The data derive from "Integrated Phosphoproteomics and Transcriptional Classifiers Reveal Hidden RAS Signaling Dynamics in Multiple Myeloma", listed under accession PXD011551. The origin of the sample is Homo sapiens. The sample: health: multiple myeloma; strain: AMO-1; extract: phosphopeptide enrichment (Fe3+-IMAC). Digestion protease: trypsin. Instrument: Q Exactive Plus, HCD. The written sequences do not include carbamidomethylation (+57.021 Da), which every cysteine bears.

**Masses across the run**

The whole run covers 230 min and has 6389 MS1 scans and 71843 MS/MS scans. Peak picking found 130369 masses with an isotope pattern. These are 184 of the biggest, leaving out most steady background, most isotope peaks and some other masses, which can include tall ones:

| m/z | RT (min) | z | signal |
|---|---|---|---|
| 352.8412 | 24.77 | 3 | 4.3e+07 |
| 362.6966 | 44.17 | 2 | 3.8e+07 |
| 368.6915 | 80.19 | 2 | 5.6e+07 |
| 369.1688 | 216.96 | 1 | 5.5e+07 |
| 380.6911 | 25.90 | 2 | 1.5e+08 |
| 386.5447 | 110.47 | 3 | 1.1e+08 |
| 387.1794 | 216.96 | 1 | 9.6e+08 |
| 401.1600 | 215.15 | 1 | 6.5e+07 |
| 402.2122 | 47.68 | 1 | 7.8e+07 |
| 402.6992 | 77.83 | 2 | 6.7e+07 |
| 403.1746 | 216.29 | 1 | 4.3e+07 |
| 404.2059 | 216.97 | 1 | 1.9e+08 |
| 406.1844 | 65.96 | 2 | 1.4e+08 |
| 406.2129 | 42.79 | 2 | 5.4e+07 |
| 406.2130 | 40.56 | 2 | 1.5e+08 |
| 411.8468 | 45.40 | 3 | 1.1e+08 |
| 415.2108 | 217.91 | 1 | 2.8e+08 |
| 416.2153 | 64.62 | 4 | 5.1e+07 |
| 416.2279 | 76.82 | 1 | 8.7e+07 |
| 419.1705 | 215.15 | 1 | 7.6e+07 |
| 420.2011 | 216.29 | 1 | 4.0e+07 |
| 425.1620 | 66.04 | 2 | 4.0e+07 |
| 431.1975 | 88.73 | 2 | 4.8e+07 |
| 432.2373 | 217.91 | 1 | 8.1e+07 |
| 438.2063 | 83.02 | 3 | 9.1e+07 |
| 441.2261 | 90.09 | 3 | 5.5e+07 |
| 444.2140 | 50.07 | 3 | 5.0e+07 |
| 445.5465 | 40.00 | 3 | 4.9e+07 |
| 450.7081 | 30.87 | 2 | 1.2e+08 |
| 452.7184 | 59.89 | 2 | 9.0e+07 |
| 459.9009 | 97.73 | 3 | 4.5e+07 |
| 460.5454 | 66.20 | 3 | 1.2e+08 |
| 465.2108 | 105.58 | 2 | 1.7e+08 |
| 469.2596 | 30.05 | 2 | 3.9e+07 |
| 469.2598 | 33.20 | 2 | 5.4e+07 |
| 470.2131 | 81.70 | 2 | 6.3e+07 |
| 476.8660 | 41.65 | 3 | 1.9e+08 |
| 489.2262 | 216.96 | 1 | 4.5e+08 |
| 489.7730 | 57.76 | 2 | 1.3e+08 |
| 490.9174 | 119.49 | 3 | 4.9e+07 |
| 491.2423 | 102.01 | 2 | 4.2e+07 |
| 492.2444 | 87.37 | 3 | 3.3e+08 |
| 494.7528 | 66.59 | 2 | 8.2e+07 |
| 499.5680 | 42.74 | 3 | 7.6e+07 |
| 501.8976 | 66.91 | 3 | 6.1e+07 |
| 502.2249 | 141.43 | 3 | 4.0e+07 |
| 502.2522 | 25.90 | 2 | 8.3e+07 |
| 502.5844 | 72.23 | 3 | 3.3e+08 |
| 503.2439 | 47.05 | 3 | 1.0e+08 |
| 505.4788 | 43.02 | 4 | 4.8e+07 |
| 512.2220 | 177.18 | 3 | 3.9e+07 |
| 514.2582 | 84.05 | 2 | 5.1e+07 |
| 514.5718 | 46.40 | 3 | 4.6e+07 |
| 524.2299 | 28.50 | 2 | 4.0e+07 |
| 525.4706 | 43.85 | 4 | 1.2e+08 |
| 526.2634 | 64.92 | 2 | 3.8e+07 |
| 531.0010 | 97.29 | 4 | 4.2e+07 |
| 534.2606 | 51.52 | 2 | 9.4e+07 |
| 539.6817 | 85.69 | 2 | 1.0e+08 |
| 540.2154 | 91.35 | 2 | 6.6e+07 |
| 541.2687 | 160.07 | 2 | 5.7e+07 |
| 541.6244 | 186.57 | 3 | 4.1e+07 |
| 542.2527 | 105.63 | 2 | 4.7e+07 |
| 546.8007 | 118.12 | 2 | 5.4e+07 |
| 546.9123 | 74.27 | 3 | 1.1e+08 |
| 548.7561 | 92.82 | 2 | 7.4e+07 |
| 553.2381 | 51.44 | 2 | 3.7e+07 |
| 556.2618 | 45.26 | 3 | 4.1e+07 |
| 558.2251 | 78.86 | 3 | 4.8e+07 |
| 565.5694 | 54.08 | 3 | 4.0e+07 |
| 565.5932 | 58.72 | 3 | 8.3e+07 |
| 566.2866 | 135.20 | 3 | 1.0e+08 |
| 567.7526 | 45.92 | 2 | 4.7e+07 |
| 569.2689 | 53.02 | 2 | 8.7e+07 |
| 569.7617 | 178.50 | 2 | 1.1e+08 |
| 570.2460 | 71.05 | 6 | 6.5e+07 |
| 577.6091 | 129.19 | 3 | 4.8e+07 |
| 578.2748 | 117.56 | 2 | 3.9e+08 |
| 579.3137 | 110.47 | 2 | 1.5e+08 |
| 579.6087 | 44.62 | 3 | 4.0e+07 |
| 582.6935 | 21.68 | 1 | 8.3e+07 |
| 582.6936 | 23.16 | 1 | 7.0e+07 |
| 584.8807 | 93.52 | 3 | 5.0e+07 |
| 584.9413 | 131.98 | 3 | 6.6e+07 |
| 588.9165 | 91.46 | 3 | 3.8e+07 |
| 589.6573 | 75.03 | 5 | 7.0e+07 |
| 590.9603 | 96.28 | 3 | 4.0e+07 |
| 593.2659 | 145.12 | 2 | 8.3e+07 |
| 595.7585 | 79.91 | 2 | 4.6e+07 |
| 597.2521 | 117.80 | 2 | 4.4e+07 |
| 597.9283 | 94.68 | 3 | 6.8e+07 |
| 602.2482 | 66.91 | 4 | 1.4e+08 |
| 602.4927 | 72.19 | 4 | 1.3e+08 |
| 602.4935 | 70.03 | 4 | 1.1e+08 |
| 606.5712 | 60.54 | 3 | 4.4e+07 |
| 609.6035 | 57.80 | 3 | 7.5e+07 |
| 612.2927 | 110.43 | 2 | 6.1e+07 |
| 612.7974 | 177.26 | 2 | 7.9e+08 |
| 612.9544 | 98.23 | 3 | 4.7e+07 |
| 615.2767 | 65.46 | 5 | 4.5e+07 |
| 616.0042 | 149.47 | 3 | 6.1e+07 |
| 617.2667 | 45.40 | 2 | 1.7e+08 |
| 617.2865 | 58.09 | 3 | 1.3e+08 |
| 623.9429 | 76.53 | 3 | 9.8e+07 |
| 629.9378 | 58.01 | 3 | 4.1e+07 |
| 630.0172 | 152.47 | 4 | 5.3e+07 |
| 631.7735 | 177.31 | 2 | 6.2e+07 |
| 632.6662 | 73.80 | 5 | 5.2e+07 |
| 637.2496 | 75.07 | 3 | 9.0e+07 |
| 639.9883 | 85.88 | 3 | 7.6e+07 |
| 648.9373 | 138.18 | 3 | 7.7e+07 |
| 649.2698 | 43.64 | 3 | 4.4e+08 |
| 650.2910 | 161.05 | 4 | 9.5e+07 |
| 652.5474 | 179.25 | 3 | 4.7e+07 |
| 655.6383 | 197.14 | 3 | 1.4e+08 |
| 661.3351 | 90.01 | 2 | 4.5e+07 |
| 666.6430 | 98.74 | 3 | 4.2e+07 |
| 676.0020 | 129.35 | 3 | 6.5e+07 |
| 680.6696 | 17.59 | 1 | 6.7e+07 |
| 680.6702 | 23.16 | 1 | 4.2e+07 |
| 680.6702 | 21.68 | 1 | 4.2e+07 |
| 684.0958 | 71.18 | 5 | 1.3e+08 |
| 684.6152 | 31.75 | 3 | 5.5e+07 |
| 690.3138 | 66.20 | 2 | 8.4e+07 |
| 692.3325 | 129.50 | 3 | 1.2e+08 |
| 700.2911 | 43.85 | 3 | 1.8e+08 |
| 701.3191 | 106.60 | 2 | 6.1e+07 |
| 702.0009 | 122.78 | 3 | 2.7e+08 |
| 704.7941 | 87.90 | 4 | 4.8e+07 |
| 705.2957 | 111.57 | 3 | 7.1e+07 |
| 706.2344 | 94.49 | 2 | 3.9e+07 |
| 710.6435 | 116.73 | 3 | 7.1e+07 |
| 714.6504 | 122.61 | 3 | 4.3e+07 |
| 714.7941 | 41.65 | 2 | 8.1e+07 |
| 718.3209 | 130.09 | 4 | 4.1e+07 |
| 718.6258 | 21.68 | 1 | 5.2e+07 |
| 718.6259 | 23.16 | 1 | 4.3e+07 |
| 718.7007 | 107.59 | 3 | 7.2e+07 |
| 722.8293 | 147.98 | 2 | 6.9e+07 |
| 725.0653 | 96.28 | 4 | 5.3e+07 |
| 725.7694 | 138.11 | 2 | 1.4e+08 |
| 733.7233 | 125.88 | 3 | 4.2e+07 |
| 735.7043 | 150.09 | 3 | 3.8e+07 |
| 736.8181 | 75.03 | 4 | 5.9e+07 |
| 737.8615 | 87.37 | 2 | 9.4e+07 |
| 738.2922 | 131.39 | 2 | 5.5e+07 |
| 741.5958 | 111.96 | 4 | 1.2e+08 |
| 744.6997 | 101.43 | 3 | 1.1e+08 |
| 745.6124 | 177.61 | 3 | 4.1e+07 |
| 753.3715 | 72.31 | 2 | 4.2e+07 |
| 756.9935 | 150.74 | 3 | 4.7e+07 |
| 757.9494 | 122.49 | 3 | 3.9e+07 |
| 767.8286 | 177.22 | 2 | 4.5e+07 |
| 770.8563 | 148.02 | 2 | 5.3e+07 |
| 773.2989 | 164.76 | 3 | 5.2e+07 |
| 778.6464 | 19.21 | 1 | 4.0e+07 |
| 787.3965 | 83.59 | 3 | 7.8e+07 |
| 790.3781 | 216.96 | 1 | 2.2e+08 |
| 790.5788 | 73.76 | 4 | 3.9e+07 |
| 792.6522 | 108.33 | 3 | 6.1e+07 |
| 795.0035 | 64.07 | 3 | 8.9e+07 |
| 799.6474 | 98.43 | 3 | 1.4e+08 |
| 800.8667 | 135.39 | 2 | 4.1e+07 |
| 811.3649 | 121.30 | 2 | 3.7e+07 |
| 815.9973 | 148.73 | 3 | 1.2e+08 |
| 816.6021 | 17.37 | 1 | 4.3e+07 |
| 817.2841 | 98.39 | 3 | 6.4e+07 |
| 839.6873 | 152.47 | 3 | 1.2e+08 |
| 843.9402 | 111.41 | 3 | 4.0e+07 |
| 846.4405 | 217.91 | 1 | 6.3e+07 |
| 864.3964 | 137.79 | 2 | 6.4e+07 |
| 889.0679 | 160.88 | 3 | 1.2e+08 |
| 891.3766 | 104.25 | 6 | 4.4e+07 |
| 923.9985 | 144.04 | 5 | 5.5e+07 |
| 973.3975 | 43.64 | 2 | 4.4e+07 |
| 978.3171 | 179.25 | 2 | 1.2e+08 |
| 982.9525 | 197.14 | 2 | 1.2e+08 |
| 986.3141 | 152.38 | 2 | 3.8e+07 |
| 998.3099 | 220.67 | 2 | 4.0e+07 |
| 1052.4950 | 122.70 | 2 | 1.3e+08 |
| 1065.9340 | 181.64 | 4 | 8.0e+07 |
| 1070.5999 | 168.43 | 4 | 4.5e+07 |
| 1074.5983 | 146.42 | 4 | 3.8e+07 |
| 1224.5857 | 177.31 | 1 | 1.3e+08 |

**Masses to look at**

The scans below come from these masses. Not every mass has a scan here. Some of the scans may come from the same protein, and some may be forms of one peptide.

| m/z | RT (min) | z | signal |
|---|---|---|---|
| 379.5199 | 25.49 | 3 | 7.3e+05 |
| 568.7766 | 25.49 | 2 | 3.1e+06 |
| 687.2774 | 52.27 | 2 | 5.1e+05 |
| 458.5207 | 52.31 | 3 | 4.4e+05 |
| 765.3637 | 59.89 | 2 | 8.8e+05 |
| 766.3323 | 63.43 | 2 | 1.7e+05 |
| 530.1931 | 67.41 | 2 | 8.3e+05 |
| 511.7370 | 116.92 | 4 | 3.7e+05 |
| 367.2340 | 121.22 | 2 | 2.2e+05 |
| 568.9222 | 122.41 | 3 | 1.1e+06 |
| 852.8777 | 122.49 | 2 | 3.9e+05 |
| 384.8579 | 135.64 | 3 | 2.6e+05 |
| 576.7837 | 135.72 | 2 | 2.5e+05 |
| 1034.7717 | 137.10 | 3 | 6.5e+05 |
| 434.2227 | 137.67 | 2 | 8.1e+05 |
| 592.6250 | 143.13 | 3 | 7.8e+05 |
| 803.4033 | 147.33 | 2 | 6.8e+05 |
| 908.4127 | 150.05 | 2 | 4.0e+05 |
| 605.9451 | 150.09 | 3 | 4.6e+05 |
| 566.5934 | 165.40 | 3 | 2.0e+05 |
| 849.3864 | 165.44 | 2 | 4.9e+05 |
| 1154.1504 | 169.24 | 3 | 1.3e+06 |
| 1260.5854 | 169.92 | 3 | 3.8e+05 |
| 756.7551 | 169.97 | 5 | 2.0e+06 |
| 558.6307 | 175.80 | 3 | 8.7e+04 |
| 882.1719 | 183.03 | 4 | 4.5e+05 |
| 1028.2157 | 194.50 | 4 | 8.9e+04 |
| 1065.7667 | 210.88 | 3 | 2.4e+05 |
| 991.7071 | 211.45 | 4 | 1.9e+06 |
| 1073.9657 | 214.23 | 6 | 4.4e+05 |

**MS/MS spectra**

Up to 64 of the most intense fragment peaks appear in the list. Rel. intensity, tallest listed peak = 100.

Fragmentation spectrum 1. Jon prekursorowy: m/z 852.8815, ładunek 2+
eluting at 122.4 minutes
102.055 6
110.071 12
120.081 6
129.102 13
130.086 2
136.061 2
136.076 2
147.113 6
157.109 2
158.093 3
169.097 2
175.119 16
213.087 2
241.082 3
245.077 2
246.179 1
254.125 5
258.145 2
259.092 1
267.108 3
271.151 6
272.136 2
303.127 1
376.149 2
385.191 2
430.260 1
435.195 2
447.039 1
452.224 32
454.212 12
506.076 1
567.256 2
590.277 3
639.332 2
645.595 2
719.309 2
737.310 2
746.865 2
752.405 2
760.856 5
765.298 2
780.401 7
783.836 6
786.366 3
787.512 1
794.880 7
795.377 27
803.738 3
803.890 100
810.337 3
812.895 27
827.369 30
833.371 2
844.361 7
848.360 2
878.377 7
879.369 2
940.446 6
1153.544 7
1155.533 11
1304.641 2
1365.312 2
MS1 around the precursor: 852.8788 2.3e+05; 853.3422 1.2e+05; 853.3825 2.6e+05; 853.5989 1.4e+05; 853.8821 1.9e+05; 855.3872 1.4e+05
First choice: NRNS(ph)NVIPYDYNR
Estimated confidence: firm
Annotated peaks: Imm-Y 136.076; y1-18 157.109; y1-17 158.093; y1 175.119; b2-17 254.125; b2 271.151; y2-17 272.136; int PYD 376.149; b3 385.191; y3-17 435.195; y3 452.224; b4-98 454.212; y4 567.256; a6 737.310; y12-98^2 746.865; b6 765.298; b7-98 780.401; parent-98^2 803.890; y6-17 810.337; y6 827.369; parent-17^2 844.361; b7 878.377; y7 940.446; y9 1153.544; b10-98 1155.533

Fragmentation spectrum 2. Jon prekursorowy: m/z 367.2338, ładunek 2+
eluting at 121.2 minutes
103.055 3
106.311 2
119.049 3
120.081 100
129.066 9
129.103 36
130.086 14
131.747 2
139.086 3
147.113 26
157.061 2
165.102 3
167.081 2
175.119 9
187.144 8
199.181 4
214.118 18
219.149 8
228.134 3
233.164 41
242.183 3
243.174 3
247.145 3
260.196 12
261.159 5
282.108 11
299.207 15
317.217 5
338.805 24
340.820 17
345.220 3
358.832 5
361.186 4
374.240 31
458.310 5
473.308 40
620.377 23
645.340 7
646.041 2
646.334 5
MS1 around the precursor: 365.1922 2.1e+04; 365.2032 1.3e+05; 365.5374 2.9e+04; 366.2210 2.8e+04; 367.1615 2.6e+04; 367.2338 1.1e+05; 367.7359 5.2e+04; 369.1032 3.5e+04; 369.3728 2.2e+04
First choice: IFVGGIK
Estimated confidence: good
Annotated peaks: Imm-F 120.081; y1-18 129.103; y1-17 130.086; y1 147.113; int VGG 214.118; int FV-28 219.149; int GGI 228.134; a2 233.164; int FV 247.145; y2 260.196; b2 261.159; y3-18 299.207; y3 317.217; int FVGG 361.186; y4 374.240; y5 473.308; y6 620.377

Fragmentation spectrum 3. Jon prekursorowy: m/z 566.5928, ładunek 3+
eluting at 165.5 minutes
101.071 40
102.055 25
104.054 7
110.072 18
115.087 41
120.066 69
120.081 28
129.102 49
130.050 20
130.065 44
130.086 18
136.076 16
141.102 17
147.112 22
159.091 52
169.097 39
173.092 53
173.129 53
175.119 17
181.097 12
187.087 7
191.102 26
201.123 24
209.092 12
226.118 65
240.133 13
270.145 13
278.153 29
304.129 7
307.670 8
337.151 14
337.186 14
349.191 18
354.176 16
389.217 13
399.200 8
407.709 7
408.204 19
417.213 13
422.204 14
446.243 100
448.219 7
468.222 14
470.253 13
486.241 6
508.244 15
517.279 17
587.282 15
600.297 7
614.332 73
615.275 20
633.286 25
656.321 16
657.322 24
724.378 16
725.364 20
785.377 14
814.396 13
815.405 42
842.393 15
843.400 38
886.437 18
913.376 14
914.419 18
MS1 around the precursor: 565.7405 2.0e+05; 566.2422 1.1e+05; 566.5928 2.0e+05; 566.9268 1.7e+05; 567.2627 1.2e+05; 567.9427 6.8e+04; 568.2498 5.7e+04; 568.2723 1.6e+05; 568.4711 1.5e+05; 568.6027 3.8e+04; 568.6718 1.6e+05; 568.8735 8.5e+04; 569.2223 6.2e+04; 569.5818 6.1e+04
First choice: SLS(ph)FSEPQQPAPAMK
Estimated confidence: tentative
Competing matches: SLSFS(ph)EPQQPAPAMK (speculative)
Annotated peaks (first sequence): Imm-Q 101.071; Imm-E 102.055; Imm-M 104.054; Imm-F 120.081; y1-18 129.102; y1-17 130.086; y1 147.112; a2 173.129; b2 201.123; int APA 240.133; b3-98 270.145; y2 278.153; y6^2 307.670; int PAPA 337.186; y3 349.191; int PQQ 354.176; b4-98 417.213; y4 446.243; y5 517.279; y6 614.332; b6-98 633.286; y7-17 725.364

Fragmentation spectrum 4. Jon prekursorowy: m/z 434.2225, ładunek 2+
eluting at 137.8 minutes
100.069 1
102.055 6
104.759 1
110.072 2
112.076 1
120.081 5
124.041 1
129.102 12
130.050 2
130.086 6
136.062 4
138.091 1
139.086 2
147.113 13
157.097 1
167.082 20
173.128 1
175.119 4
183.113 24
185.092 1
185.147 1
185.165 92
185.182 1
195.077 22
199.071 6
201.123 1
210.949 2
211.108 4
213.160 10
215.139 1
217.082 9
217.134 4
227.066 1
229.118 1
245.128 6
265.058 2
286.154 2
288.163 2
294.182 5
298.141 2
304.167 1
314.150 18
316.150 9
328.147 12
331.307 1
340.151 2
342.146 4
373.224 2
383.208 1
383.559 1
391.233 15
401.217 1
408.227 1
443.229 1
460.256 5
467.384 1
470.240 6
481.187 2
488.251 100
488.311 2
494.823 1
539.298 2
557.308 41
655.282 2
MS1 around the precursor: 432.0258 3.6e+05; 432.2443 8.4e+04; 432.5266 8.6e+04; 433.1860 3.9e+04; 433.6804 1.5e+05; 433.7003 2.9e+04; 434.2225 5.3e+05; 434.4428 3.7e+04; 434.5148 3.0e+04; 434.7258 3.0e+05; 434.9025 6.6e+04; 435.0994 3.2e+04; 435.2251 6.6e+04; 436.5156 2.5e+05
First choice: VIPS(ph)PFK
Estimated confidence: firm
Annotated peaks: Imm-F 120.081; y1-18 129.102; y1-17 130.086; y1 147.113; a2 185.165; b2 213.160; y2 294.182; y5^2 328.147; y3-18 373.224; y3 391.233; y4-98 460.256; y5-98 557.308; y5 655.282

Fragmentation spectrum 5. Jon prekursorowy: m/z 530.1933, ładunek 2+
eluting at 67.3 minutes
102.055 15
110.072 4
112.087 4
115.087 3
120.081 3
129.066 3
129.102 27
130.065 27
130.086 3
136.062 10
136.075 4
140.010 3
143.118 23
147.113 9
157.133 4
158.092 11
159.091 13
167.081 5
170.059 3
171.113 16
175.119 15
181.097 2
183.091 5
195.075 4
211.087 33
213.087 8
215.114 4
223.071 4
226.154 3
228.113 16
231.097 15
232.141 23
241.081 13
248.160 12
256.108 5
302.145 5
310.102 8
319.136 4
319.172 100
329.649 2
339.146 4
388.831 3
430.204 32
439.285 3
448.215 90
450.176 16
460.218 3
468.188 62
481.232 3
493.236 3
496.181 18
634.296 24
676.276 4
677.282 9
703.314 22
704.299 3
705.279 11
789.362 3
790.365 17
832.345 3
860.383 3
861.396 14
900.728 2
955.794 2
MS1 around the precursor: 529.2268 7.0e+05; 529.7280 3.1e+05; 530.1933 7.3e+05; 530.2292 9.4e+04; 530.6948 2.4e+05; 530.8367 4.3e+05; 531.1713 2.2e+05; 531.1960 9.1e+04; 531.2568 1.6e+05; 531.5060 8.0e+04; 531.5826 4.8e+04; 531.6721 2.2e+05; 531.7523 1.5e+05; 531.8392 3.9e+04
First choice: EES(ph)WESGR
Estimated confidence: firm
Annotated peaks: a1 102.055; Imm-R-17 112.087; y1-17 158.092; Imm-W 159.091; y1 175.119; y2-17 215.114; a2 231.097; y2 232.141; b2-18 241.081; y3-17 302.145; y3 319.172; y4-18 430.204; y4 448.215; y5 634.296; y6-98 703.314

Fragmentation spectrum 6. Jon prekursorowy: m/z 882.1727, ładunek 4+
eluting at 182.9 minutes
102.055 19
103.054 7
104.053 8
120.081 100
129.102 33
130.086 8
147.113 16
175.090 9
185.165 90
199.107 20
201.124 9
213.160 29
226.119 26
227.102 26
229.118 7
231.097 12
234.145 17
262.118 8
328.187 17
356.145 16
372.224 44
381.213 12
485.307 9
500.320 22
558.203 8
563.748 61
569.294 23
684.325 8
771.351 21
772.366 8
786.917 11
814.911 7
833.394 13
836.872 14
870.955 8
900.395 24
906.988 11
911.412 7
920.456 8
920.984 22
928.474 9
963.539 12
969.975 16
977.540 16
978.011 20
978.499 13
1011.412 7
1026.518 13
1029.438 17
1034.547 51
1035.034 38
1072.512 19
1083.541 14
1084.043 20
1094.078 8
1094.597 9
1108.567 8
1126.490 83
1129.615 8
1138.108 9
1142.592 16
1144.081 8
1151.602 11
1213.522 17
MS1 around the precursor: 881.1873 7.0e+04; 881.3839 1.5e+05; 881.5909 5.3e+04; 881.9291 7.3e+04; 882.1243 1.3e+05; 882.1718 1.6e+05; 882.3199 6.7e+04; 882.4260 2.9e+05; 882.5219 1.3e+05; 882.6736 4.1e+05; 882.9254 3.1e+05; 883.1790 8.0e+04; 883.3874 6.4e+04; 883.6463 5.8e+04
First choice: LVDVSPDRGS(ph)PPSRVPQALNFSPEESDSTFSK
Estimated confidence: tentative
Competing matches: LVDVS(ph)PDRGSPPSRVPQALNFSPEESDSTFSK (tentative); LVDVSPDRGSPPS(ph)RVPQALNFSPEESDSTFSK (speculative)
Annotated peaks (first sequence): Imm-E 102.055; Imm-F 120.081; y1-18 129.102; y1-17 130.086; y1 147.113; a2 185.165; int PE-28 199.107; b2 213.160; int PQ 226.119; int PE 227.102; y2 234.145; int NF 262.118; b3 328.187; int PEE 356.145; y3 381.213; int PEESD 558.203; y10^2 563.748; y5 569.294; y6 684.325; y7 771.351; b14^2 772.366; y8 900.395; b18-98^2 920.984; b18^2 969.975; b19^2 1026.518; y9 1029.438; b20-98^2 1034.547; b20^2 1083.541; b20^2 isotope 1084.043; y10 1126.490; b22-98^2 1151.602; y11 1213.522

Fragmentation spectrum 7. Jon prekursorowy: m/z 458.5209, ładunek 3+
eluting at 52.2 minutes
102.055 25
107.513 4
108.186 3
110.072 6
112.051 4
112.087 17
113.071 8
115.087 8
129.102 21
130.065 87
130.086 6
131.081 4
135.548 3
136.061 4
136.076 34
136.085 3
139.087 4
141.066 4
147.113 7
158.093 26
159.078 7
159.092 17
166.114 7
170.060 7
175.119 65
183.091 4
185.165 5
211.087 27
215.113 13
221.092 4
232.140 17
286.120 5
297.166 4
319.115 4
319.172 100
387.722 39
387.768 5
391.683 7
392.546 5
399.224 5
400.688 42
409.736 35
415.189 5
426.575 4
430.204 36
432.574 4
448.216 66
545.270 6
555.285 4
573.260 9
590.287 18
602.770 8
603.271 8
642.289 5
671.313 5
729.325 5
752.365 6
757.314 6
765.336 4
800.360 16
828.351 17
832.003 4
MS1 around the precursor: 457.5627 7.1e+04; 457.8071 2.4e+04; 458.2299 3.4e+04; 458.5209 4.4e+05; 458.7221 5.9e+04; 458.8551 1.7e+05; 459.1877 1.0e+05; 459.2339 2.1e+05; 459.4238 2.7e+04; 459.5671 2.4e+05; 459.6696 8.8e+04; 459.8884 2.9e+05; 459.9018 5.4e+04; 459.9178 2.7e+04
Against scan 5, the neutral mass is about 314.17 Da heavier. Shared peaks include that scan's y1, y2, y3 and y4.
First choice: ASREES(ph)WESGR
Estimated confidence: good
Annotated peaks: Imm-E 102.055; Imm-R-17 112.087; a2 131.081; b2-18 141.066; b3^2 158.093; b2 159.078; Imm-W 159.092; y1 175.119; y2-17 215.113; y2 232.140; b3-18 297.166; y3 319.172; y4-18 430.204; y4 448.216; a5 545.270; b5 573.260; y10-98^2 602.770; y10-98^2 isotope 603.271; b6-98 642.289

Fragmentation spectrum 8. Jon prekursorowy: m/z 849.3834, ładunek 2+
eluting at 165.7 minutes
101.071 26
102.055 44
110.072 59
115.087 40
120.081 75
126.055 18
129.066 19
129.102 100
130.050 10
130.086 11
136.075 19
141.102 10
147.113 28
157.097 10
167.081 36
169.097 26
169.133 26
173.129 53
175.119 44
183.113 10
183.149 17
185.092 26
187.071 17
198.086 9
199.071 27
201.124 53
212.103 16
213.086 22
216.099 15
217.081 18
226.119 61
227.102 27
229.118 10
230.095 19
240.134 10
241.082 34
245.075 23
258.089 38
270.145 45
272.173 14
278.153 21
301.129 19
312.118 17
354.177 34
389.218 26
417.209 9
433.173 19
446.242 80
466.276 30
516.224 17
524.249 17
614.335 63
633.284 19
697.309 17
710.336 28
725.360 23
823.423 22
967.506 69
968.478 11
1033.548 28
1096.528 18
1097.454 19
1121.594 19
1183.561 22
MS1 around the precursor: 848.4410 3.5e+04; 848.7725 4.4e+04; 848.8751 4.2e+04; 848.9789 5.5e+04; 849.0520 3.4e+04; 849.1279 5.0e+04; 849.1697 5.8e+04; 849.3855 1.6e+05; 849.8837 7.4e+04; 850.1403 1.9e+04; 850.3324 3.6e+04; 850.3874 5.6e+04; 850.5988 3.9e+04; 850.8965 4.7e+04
First choice: SLS(ph)FSEPQQPAPAMK
Estimated confidence: good
Annotated peaks: Imm-Q 101.071; Imm-E 102.055; Imm-F 120.081; y1-18 129.102; y1-17 130.086; y1 147.113; a2 173.129; b2-18 183.113; b2 201.124; int APA 240.134; b3-98 270.145; y2 278.153; int PQQ 354.177; b4-98 417.209; y4 446.242; y6 614.335; b6-98 633.284; y7-17 725.360; y9 967.506; y10 1096.528; y11 1183.561

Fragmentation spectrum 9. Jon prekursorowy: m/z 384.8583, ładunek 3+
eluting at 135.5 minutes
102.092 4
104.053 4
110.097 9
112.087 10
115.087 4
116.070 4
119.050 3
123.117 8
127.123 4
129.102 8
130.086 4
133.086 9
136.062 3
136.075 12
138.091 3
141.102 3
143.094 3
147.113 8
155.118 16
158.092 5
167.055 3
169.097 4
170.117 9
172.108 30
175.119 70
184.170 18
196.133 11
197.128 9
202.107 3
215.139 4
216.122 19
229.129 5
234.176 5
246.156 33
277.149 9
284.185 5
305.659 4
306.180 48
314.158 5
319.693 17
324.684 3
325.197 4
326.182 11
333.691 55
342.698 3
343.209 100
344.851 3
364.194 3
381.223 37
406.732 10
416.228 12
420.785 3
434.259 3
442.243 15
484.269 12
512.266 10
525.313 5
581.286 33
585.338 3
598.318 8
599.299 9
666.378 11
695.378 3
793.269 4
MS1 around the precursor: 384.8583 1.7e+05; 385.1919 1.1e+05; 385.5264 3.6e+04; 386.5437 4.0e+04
First choice: ELRMS(ph)LPAR
Estimated confidence: firm
Annotated peaks: Imm-M 104.053; Imm-R-17 112.087; int PA-28 141.102; y1-17 158.092; int PA 169.097; y3^2 172.108; y1 175.119; a2 215.139; y2-17 229.129; y2 246.156; y3-18 325.197; y3-17 326.182; y3 343.209; b3-18 381.223; y7-98^2 406.732; y8^2 512.266; y5-98 525.313; b5-98 599.299

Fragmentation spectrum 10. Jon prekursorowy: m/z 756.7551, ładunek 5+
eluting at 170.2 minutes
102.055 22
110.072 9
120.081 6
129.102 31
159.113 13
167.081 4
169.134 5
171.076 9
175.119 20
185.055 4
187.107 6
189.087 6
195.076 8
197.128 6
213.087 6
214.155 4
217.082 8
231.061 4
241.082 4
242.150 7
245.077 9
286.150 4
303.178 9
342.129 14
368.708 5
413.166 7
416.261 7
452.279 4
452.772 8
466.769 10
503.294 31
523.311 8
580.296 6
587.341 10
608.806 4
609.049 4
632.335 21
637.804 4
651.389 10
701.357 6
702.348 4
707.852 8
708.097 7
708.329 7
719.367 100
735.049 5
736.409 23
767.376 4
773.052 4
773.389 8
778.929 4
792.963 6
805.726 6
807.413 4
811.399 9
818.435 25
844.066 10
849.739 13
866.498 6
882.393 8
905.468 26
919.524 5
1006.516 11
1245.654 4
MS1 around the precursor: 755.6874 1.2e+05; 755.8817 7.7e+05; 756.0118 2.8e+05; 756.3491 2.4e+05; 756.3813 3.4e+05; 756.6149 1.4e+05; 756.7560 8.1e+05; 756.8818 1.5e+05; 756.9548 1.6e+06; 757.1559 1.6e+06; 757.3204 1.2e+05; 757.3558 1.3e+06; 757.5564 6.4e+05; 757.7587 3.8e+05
First choice: KTQQLHPVLQKPSVFGNDS(ph)DDDDETSVSESLQR
Estimated confidence: good
Annotated peaks: Imm-E 102.055; Imm-H 110.072; Imm-F 120.081; int SV-28 159.113; int PV-28 169.134; int TS-18 171.076; y1 175.119; int SV 187.107; int TS 189.087; int PV 197.128; int QL-28 214.155; int SE 217.082; int DD 231.061; int QL 242.150; int DE 245.077; y2-17 286.150; y2 303.178; b6^2 368.708; y3 416.261; b8^2 466.769; y4 503.294; b9^2 523.311; b10^2 587.341; y5 632.335; b11^2 651.389; y6-18 701.357; y6-17 702.348; y6 719.367; b6 736.409; b20^3 767.376; b14^2 792.963; y7 818.435; b22^3 844.066; b15^2 866.498; b23^3 882.393; y8 905.468; y9 1006.516

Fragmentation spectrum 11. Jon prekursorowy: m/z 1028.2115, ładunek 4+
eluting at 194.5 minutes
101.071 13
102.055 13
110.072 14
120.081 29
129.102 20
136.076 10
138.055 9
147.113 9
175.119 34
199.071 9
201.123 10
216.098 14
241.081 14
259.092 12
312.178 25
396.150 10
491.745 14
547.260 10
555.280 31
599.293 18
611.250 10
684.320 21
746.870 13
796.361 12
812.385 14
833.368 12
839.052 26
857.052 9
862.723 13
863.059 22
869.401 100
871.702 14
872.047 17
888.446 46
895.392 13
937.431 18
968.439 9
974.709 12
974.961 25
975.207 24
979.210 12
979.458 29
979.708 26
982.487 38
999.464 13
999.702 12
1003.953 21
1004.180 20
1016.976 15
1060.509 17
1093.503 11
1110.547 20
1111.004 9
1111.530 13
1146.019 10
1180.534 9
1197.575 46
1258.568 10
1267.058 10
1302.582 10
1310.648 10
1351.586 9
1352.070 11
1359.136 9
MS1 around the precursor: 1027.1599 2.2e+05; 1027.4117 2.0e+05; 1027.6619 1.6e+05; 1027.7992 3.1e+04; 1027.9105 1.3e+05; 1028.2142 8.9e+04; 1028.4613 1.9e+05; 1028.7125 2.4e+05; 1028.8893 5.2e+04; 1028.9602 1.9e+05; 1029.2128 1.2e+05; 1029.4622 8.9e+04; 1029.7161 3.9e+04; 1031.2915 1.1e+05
First choice: S(ph)ASQDRLEEVAAPRPWPCSTS(ph)QDALSQLGQEGWHR
Estimated confidence: speculative
Competing matches: SAS(ph)QDRLEEVAAPRPWPCSTS(ph)QDALSQLGQEGWHR (speculative); S(ph)ASQDRLEEVAAPRPWPCS(ph)TSQDALSQLGQEGWHR (speculative); SAS(ph)QDRLEEVAAPRPWPCS(ph)TSQDALSQLGQEGWHR (speculative)
Annotated peaks (first sequence): Imm-Q 101.071; Imm-E 102.055; Imm-H 110.072; y1 175.119; int LS 201.123; int SQ 216.098; int EE-18 241.081; int EE 259.092; y2 312.178; y8^2 491.745; y9-17^2 547.260; y4 555.280; y10^2 599.293; y5 684.320; b14-98^2 746.870; y6 812.385; y7 869.401; b16-98^2 888.446; b16^2 937.431; y8 982.487; b18-98^2 1016.976; b19-98^2 1060.509; y9 1110.547; y10 1197.575; b22-98^2 1258.568; y11 1310.648; b24-98^2 1351.586

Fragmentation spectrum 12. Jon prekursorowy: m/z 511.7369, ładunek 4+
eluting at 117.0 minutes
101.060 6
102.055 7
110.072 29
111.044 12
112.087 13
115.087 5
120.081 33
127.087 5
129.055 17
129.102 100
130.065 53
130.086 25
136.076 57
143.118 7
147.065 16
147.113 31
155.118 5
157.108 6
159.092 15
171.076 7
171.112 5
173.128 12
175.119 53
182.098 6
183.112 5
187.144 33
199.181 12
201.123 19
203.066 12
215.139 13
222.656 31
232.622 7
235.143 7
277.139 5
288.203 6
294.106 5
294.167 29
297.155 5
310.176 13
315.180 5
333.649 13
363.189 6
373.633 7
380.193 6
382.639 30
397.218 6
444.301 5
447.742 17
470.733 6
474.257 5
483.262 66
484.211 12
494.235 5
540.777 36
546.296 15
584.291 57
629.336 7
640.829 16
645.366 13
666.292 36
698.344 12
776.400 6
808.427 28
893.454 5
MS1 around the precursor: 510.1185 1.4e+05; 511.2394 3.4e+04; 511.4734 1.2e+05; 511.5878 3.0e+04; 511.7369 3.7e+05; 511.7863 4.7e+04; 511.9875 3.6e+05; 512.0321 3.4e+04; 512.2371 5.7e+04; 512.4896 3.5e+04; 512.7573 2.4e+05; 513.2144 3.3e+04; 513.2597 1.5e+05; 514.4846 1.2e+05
First choice: RHS(ph)TSDLSDATFSDIRR
Estimated confidence: good
Annotated peaks: Imm-H 110.072; Imm-R-17 112.087; Imm-F 120.081; y1-18 157.108; int LS-28 173.128; y1 175.119; b3-98^2 182.098; int LS-18 183.112; int LS 201.123; int SD 203.066; y3^2 222.656; b4-98^2 232.622; b2-17 277.139; b2 294.167; b6-98^2 333.649; b3-98 363.189; b6-18^2 373.633; b6^2 382.639; y6^2 397.218; y3 444.301; y7^2 447.742; y8-18^2 474.257; y8^2 483.262; y9^2 540.777; y10^2 584.291; y5-17 629.336; y11^2 640.829; b6-98 666.292; y12^2 698.344; y6-17 776.400

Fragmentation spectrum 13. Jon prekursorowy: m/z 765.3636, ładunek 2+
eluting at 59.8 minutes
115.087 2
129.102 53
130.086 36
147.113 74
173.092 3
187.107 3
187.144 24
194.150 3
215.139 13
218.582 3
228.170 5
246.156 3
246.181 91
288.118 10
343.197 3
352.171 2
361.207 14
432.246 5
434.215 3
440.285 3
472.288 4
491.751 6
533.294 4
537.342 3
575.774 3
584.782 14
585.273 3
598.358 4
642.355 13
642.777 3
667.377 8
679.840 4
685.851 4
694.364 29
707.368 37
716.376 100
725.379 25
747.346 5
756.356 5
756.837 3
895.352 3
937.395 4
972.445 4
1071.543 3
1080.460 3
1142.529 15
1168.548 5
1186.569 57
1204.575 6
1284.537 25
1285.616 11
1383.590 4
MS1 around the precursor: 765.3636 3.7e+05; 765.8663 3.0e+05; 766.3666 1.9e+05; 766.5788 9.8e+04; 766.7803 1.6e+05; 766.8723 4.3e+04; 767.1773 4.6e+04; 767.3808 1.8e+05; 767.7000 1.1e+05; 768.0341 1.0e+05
First choice: TLTRTS(ph)QETADVK
Estimated confidence: fair
Competing matches: TLTRT(ph)SQETADVK (speculative)
Annotated peaks (first sequence): y1-18 129.102; y1-17 130.086; y1 147.113; int TA 173.092; a2 187.144; b2 215.139; y2-18 228.170; y2 246.181; int TAD 288.118; y3-18 343.197; y3 361.207; y4 432.246; b4 472.288; y5 533.294; b6-98 642.355; b11^2 642.777; parent-98^2 716.376; parent-18^2 756.356; b10-98 1071.543; b11-98 1186.569; b11 1284.537

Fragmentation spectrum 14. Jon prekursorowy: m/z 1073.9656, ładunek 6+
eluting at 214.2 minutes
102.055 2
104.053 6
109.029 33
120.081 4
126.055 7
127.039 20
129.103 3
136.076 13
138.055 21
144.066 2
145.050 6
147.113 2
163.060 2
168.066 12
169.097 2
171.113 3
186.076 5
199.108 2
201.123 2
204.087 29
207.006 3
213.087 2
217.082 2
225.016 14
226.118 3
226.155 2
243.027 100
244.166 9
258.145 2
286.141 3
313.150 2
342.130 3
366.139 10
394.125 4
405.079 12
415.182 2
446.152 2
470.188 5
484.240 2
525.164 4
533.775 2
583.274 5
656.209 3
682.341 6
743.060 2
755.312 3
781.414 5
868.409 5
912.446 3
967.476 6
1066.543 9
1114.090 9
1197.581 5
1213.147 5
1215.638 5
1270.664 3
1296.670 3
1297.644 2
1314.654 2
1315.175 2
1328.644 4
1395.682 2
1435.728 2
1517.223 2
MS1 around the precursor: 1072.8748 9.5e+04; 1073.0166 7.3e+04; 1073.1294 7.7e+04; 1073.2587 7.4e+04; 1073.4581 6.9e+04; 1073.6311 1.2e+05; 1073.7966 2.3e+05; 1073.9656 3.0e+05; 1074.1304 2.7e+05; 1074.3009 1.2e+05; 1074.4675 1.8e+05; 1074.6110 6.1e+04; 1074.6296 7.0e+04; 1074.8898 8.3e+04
First choice: none found

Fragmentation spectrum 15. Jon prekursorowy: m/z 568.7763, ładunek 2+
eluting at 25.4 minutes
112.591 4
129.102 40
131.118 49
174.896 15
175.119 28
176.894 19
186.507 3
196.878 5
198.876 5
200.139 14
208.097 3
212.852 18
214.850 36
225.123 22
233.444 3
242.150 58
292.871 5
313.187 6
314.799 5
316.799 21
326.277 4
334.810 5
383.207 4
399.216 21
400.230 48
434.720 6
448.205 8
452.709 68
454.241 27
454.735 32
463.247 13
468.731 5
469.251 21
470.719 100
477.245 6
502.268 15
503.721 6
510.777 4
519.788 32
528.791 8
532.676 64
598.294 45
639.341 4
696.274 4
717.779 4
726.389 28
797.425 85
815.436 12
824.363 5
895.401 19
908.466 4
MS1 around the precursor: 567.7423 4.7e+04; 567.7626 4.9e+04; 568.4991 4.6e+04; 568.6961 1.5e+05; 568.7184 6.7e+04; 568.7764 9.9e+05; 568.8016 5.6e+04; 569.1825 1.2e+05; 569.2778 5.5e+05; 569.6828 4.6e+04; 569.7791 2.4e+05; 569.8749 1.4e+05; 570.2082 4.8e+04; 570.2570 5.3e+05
First choice: LQAKES(ph)PQR
Estimated confidence: firm
Annotated peaks: y1 175.119; int AK 200.139; b2-17 225.123; b2 242.150; b3 313.187; y3-17 383.207; y7-98^2 399.216; y3 400.230; y7^2 448.205; y8-98^2 463.247; y4-98 469.251; y8-17^2 503.721; parent-98^2 519.788; y5-98 598.294; b6-98 639.341; y5 696.274; y6-98 726.389; y7-98 797.425; y6 824.363; y7 895.401

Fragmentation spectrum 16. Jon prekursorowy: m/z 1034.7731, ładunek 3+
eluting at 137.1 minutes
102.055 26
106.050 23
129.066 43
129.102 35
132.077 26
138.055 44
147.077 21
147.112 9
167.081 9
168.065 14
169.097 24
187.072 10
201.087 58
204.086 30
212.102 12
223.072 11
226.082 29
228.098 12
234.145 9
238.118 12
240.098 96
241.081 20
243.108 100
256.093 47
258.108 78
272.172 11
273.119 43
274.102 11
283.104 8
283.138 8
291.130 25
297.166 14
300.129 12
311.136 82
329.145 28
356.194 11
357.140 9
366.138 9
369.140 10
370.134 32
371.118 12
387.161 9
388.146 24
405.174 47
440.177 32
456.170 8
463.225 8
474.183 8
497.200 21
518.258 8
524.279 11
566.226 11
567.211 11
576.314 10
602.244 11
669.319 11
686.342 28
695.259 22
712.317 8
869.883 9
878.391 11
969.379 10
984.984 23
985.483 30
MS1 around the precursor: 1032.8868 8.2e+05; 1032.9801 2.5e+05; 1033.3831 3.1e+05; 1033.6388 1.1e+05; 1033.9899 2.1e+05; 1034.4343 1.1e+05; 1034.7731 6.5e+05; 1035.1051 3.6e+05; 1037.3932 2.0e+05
First choice: EQAEGSEPTSGTEGPEHSVNGPAS(ph)PALNQGS at M+1
Estimated confidence: speculative
Competing matches: EQAEGSEPT(ph)SGTEGPEHSVNGPASPALNQGS at M+1 (speculative); EQAEGSEPTS(ph)GTEGPEHSVNGPASPALNQGS at M+1 (speculative); EQAEGSEPTSGTEGPEHS(ph)VNGPASPALNQGS at M+1 (speculative)
Annotated peaks (first sequence): a1 102.055; y1 106.050; int PA 169.097; int EG 187.072; int AE 201.087; b2-18 240.098; b2-17 241.081; int NQ 243.108; b2 258.108; y3-18 273.119; y3-17 274.102; y3 291.130; int NQG 300.129; b3-18 311.136; b3 329.145; int LNQ 356.194; y4-18 387.161; y4-17 388.146; y4 405.174; b4-18 440.177; b5-18 497.200; y5 518.258; b6 602.244; y7-17 669.319; y7 686.342

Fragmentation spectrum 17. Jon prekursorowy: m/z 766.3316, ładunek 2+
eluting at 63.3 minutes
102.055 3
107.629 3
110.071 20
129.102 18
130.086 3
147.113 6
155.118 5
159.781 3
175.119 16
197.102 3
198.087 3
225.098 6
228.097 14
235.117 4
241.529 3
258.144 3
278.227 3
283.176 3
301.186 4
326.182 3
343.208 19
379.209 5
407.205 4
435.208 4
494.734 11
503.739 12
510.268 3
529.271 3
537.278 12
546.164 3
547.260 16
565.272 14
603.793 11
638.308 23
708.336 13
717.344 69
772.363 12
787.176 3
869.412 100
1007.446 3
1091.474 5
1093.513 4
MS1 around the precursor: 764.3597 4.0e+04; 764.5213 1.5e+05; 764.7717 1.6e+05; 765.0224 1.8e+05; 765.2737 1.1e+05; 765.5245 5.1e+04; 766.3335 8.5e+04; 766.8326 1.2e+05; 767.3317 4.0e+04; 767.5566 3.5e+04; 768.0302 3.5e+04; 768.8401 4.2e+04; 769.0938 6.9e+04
First choice: SAS(ph)LSHPGGEGEPAR
Estimated confidence: good
Annotated peaks: Imm-E 102.055; Imm-H 110.071; y1 175.119; int SH-28 197.102; int SH 225.098; b3-98 228.097; int HP 235.117; y3-17 326.182; y3 343.208; y9^2 435.208; y10-18^2 494.734; y10^2 503.739; y5 529.271; y11^2 547.260; b6-98 565.272; y12^2 603.793; y13-98^2 638.308; parent-98^2 717.344; y8 772.363; y9 869.412; b12-98 1091.474; y11 1093.513

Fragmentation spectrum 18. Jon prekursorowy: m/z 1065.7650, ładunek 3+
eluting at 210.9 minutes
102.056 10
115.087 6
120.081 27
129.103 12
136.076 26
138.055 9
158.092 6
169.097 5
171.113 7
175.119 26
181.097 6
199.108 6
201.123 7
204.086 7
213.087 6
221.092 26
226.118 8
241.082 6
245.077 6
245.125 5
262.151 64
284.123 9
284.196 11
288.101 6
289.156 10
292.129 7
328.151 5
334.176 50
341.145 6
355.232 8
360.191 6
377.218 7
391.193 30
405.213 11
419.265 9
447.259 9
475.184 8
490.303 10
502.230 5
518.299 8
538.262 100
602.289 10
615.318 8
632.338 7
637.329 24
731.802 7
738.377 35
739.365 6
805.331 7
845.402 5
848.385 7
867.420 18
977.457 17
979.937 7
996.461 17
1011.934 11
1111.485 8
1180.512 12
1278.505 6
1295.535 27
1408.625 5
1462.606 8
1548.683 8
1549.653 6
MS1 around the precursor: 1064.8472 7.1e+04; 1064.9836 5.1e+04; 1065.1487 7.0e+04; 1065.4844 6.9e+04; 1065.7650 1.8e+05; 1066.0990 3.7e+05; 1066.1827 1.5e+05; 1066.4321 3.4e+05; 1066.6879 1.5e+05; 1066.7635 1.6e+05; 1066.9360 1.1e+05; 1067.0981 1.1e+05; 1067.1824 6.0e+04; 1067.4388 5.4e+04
First choice: YGLLANTEDPTEM(ox)AS(ph)LDS(ph)DEETVFESR
Estimated confidence: fair
Competing matches: YGLLANTEDPT(ph)EM(ox)ASLDS(ph)DEETVFESR (speculative)
Annotated peaks (first sequence): Imm-E 102.056; Imm-F 120.081; Imm-Y 136.076; y1-17 158.092; int GL 171.113; y1 175.119; int PT-18 181.097; int PT 199.108; int TV 201.123; int DP 213.087; b2 221.092; int ED 245.077; y2-17 245.125; y2 262.151; int GLL 284.196; int PTE 328.151; b3 334.176; int GLLA 355.232; y3 391.193; a4 419.265; b4 447.259; int PTEM(ox) 475.184; a5 490.303; b5 518.299; y4 538.262; b6-17 615.318; b6 632.338; y5 637.329; y6 738.377; b8-17 845.402; y7 867.420; b9 977.457; y8 996.461; y9 1111.485; y10-98 1180.512; y11-98 1295.535; y12-98 1408.625

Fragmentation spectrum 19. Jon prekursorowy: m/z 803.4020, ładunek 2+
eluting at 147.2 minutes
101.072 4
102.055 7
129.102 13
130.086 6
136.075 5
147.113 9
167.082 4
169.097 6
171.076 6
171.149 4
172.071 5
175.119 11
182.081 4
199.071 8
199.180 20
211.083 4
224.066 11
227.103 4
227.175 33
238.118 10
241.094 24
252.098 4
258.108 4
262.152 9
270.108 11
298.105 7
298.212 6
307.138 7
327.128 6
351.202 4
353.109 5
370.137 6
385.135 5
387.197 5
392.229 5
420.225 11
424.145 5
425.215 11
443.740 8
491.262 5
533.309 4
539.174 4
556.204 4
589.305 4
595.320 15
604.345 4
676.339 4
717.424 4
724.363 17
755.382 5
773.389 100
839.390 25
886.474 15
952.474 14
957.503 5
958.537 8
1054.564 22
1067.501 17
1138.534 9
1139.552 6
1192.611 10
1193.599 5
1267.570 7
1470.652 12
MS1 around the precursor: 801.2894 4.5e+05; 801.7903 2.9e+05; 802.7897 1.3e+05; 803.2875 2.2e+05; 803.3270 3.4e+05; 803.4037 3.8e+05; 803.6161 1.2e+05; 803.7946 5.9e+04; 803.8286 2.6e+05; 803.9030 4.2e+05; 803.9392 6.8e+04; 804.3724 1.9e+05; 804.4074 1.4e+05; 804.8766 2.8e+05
First choice: LLASS(ph)PALPSSGAQAR
Estimated confidence: fair
Competing matches: LLAS(ph)SPALPSSGAQAR (speculative)
Annotated peaks (first sequence): Imm-Q 101.072; y1 175.119; a2 199.180; b2 227.175; b3 298.212; y8^2 387.197; y9^2 443.740; y6 589.305; y7 676.339; y8-18 755.382; y8 773.389; y9 886.474; y10 957.503; y11 1054.564

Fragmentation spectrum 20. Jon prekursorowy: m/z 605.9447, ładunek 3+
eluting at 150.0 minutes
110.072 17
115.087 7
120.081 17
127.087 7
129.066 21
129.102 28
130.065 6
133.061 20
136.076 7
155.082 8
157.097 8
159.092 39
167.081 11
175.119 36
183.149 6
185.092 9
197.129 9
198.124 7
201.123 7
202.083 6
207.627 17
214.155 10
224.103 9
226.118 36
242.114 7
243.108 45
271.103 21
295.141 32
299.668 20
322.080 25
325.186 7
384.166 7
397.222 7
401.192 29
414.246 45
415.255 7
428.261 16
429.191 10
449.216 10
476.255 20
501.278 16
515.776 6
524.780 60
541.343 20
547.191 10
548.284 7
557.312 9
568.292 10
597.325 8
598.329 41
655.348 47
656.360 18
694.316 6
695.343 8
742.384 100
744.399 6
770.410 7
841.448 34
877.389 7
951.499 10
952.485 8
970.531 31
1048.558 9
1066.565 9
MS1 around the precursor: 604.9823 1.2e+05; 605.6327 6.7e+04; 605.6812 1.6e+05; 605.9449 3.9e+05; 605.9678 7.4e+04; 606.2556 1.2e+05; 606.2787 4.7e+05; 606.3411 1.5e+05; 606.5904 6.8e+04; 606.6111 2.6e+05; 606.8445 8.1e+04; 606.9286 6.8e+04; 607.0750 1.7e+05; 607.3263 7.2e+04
First choice: AGNWPGS(ph)PQVSGPSPAAR
Estimated confidence: firm
Annotated peaks: int PG-28 127.087; b2 129.066; int PG 155.082; int PS-28 157.097; Imm-W 159.092; int PS-18 167.081; y1 175.119; int PS 185.092; int PQ-28 198.124; y4^2 207.627; int SGP-18 224.103; int PQ 226.118; int SGP 242.114; b3 243.108; y6^2 299.668; int PGS(ph) 322.080; int PQV 325.186; y4-17 397.222; a4 401.192; y4 414.246; b4 429.191; y10-18^2 476.255; y5 501.278; y11-18^2 524.780; int PGS(ph)PQ 547.191; y12-98^2 568.292; y6 598.329; y7 655.348; y14^2 694.316; y8 742.384; y9 841.448; b9-98 877.389; y10-18 951.499; y10-17 952.485; y11-18 1048.558; y11 1066.565

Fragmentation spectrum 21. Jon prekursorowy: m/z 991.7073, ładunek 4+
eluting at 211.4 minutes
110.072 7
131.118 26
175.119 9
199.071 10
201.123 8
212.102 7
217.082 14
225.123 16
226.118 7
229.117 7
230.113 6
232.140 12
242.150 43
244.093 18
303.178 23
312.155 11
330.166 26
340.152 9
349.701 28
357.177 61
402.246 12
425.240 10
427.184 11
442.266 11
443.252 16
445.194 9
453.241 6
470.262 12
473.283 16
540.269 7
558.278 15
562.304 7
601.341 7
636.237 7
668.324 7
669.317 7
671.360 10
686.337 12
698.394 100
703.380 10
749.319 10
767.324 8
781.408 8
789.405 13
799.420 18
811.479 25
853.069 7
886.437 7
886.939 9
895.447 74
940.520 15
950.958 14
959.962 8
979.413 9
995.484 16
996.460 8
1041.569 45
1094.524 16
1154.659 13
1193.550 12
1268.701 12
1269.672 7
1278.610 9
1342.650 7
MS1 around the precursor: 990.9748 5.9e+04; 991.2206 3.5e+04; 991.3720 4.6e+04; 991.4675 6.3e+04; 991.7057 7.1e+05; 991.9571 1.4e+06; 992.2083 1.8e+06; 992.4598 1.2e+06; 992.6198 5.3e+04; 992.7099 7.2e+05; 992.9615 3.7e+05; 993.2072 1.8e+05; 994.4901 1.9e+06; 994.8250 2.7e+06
First choice: LQDISELLATGAGLS(ph)ES(ph)EAEPDGDHNITELPQAVAGR
Estimated confidence: tentative
Competing matches: LQDISELLAT(ph)GAGLSES(ph)EAEPDGDHNITELPQAVAGR (tentative); LQDISELLAT(ph)GAGLS(ph)ESEAEPDGDHNITELPQAVAGR (speculative)
Annotated peaks (first sequence): Imm-H 110.072; y1 175.119; int SE-18 199.071; int IS 201.123; int ATG-18 212.102; int SE 217.082; b2-17 225.123; int PQ 226.118; int DI 229.117; int ATG 230.113; y2 232.140; b2 242.150; int QD 244.093; y3 303.178; int ISE-18 312.155; int ISE 330.166; b3-17 340.152; y7^2 349.701; b3 357.177; y4 402.246; int EAEP 427.184; a4 442.266; int ISEL 443.252; int DISE 445.194; b4 470.262; y5 473.283; b5-17 540.269; y6 601.341; int PDGDHN 636.237; b6-18 668.324; b6 686.337; y7 698.394; y13^2 703.380; b7-18 781.408; y15^2 789.405; b7 799.420; y8 811.479; y17-18^2 886.437; y17-17^2 886.939; y17^2 895.447; y9 940.520; y18-18^2 950.958; y18^2 959.962; y19^2 995.484; y10 1041.569; y21-98^2 1094.524; y11 1154.659; y12 1268.701; b13 1269.672

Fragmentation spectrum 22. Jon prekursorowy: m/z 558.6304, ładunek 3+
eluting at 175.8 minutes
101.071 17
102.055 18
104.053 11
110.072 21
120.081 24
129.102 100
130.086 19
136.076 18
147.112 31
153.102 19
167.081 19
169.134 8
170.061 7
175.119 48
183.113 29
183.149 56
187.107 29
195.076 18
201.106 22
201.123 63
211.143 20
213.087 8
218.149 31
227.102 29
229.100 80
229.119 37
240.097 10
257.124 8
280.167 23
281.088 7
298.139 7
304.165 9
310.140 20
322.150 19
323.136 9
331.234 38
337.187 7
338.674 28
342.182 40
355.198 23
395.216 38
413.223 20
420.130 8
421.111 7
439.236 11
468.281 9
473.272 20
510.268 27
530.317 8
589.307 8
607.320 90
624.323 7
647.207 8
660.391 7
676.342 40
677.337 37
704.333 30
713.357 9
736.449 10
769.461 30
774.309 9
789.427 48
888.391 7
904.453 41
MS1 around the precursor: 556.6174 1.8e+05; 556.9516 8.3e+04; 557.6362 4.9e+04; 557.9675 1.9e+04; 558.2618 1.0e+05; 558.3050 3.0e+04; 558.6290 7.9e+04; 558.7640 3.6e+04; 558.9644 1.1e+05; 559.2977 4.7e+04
First choice: QQT(ph)PEKLPIPMIAK
Estimated confidence: good
Annotated peaks: a1 101.071; Imm-E 102.055; Imm-M 104.053; y1-18 129.102; y1-17 130.086; y1 147.112; y2-17 201.123; y2 218.149; b2-17 240.097; b2 257.124; y5^2 280.167; y3 331.234; int PEK-18 337.187; int IPM 342.182; int PEK 355.198; int PMIA 413.223; b3-18 420.130; b3-17 421.111; int PIPM 439.236; int PEKL 468.281; b5-17 647.207; y12-98^2 660.391; y7 769.461; b7-17 888.391

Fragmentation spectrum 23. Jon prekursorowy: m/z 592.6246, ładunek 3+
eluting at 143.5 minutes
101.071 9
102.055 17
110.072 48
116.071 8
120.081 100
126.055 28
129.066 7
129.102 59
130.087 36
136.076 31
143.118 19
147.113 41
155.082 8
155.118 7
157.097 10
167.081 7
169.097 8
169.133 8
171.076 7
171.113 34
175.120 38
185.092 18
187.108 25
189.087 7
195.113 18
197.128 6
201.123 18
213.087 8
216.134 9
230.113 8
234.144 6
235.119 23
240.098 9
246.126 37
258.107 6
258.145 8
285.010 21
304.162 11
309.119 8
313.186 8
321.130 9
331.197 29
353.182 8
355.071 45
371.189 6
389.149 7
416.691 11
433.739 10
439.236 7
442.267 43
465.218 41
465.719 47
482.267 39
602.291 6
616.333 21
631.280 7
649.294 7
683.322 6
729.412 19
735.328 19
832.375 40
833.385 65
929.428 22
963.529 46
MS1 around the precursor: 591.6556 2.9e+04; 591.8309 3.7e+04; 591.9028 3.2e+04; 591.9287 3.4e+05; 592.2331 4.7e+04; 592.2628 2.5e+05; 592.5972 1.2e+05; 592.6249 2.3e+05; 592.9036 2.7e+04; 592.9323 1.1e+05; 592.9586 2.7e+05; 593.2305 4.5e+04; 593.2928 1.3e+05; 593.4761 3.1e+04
First choice: LGSS(ph)STSIPHLSSPPTK
Estimated confidence: speculative
Competing matches: LGSSS(ph)TSIPHLSSPPTK (speculative); LGS(ph)SSTSIPHLSSPPTK (speculative); LGSSSTS(ph)IPHLSSPPTK (speculative)
Annotated peaks (first sequence): Imm-H 110.072; y2-17^2 116.071; y1-18 129.102; y1-17 130.087; a2 143.118; y1 147.113; b2 171.113; b3 258.145; y8^2 433.739; y4 442.267; y9^2 482.267; y6 616.333; y7 729.412; y9 963.529

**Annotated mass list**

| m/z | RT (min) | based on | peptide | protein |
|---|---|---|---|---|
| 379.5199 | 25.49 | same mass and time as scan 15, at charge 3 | LQAKES(ph)PQR | WDR43 |
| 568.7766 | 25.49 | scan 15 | LQAKES(ph)PQR | WDR43 |
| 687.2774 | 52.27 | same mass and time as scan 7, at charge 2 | ASREES(ph)WESGR | LUC7L |
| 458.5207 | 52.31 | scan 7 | ASREES(ph)WESGR | LUC7L |
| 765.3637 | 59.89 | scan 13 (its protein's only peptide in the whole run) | TLTRTS(ph)QETADVK (site uncertain) | NUP93 (rests on one peptide) |
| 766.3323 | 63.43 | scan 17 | SAS(ph)LSHPGGEGEPAR | SHROOM1 |
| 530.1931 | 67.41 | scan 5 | EES(ph)WESGR | LUC7L |
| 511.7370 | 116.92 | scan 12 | RHS(ph)TSDLSDATFSDIRR | ARHGAP23 |
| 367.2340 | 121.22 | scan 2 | IFVGGIK | - |
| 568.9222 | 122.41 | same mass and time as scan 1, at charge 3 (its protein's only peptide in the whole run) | NRNS(ph)NVIPYDYNR | PTPRC (rests on one peptide) |
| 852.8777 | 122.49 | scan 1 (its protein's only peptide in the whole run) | NRNS(ph)NVIPYDYNR | PTPRC (rests on one peptide) |
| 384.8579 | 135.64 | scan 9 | ELRMS(ph)LPAR | SHROOM1 |
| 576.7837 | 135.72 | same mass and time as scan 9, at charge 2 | ELRMS(ph)LPAR | SHROOM1 |
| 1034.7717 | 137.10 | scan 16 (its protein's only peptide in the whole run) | EQAEGSEPTSGTEGPEHSVNGPAS(ph)PALNQGS at M+1 (only a guess) | PTPRC, if the peptide is right (rests on one peptide) |
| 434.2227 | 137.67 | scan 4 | VIPS(ph)PFK | SHMT2 |
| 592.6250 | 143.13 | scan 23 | LGSS(ph)STSIPHLSSPPTK (site uncertain) | TRPM7 |
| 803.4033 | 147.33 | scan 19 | LLASS(ph)PALPSSGAQAR (site uncertain) | GTSE1 |
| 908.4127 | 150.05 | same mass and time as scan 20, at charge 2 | AGNWPGS(ph)PQVSGPSPAAR | MED14 |
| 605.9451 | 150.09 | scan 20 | AGNWPGS(ph)PQVSGPSPAAR | MED14 |
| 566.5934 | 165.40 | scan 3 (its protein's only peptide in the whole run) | SLS(ph)FSEPQQPAPAMK (site uncertain) | ZNF395 (rests on one peptide) |
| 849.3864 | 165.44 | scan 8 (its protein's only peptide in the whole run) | SLS(ph)FSEPQQPAPAMK | ZNF395 (rests on one peptide) |
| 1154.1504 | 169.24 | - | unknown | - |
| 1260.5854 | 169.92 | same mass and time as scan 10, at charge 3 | KTQQLHPVLQKPSVFGNDS(ph)DDDDETSVSESLQR | NSRP1 |
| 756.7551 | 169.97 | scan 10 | KTQQLHPVLQKPSVFGNDS(ph)DDDDETSVSESLQR | NSRP1 |
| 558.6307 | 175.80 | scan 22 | QQT(ph)PEKLPIPMIAK | MASTL |
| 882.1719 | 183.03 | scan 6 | LVDVSPDRGS(ph)PPSRVPQALNFSPEESDSTFSK (site uncertain) | GTSE1 |
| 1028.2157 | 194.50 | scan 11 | S(ph)ASQDRLEEVAAPRPWPCSTS(ph)QDALSQLGQEGWHR (only a guess) | ARHGAP23, if the peptide is right |
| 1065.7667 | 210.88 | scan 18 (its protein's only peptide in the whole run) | YGLLANTEDPTEM(ox)AS(ph)LDS(ph)DEETVFESR (site uncertain) | FAM174C (rests on one peptide) |
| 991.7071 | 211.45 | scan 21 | LQDISELLATGAGLS(ph)ES(ph)EAEPDGDHNITELPQAVAGR (site uncertain) | PPAN |
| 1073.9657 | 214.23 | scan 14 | unknown | - |

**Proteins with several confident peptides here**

- Scans 5 and 7: 2 peptides of Putative RNA-binding protein Luc7-like 1 (LUC7L, Q9NQ29). These scans cover residues 331-341 of its 371 residues.
- Scans 6 and 19: 2 peptides of G2 and S phase-expressed protein 1 (GTSE1, Q9NYZ3). These scans cover residues 183-198 and 590-621 of its 739 residues.
- Scans 9 and 17: 2 peptides of Protein Shroom1 (SHROOM1, Q2M3G4). These scans cover residues 162-170 and 186-200 of its 852 residues.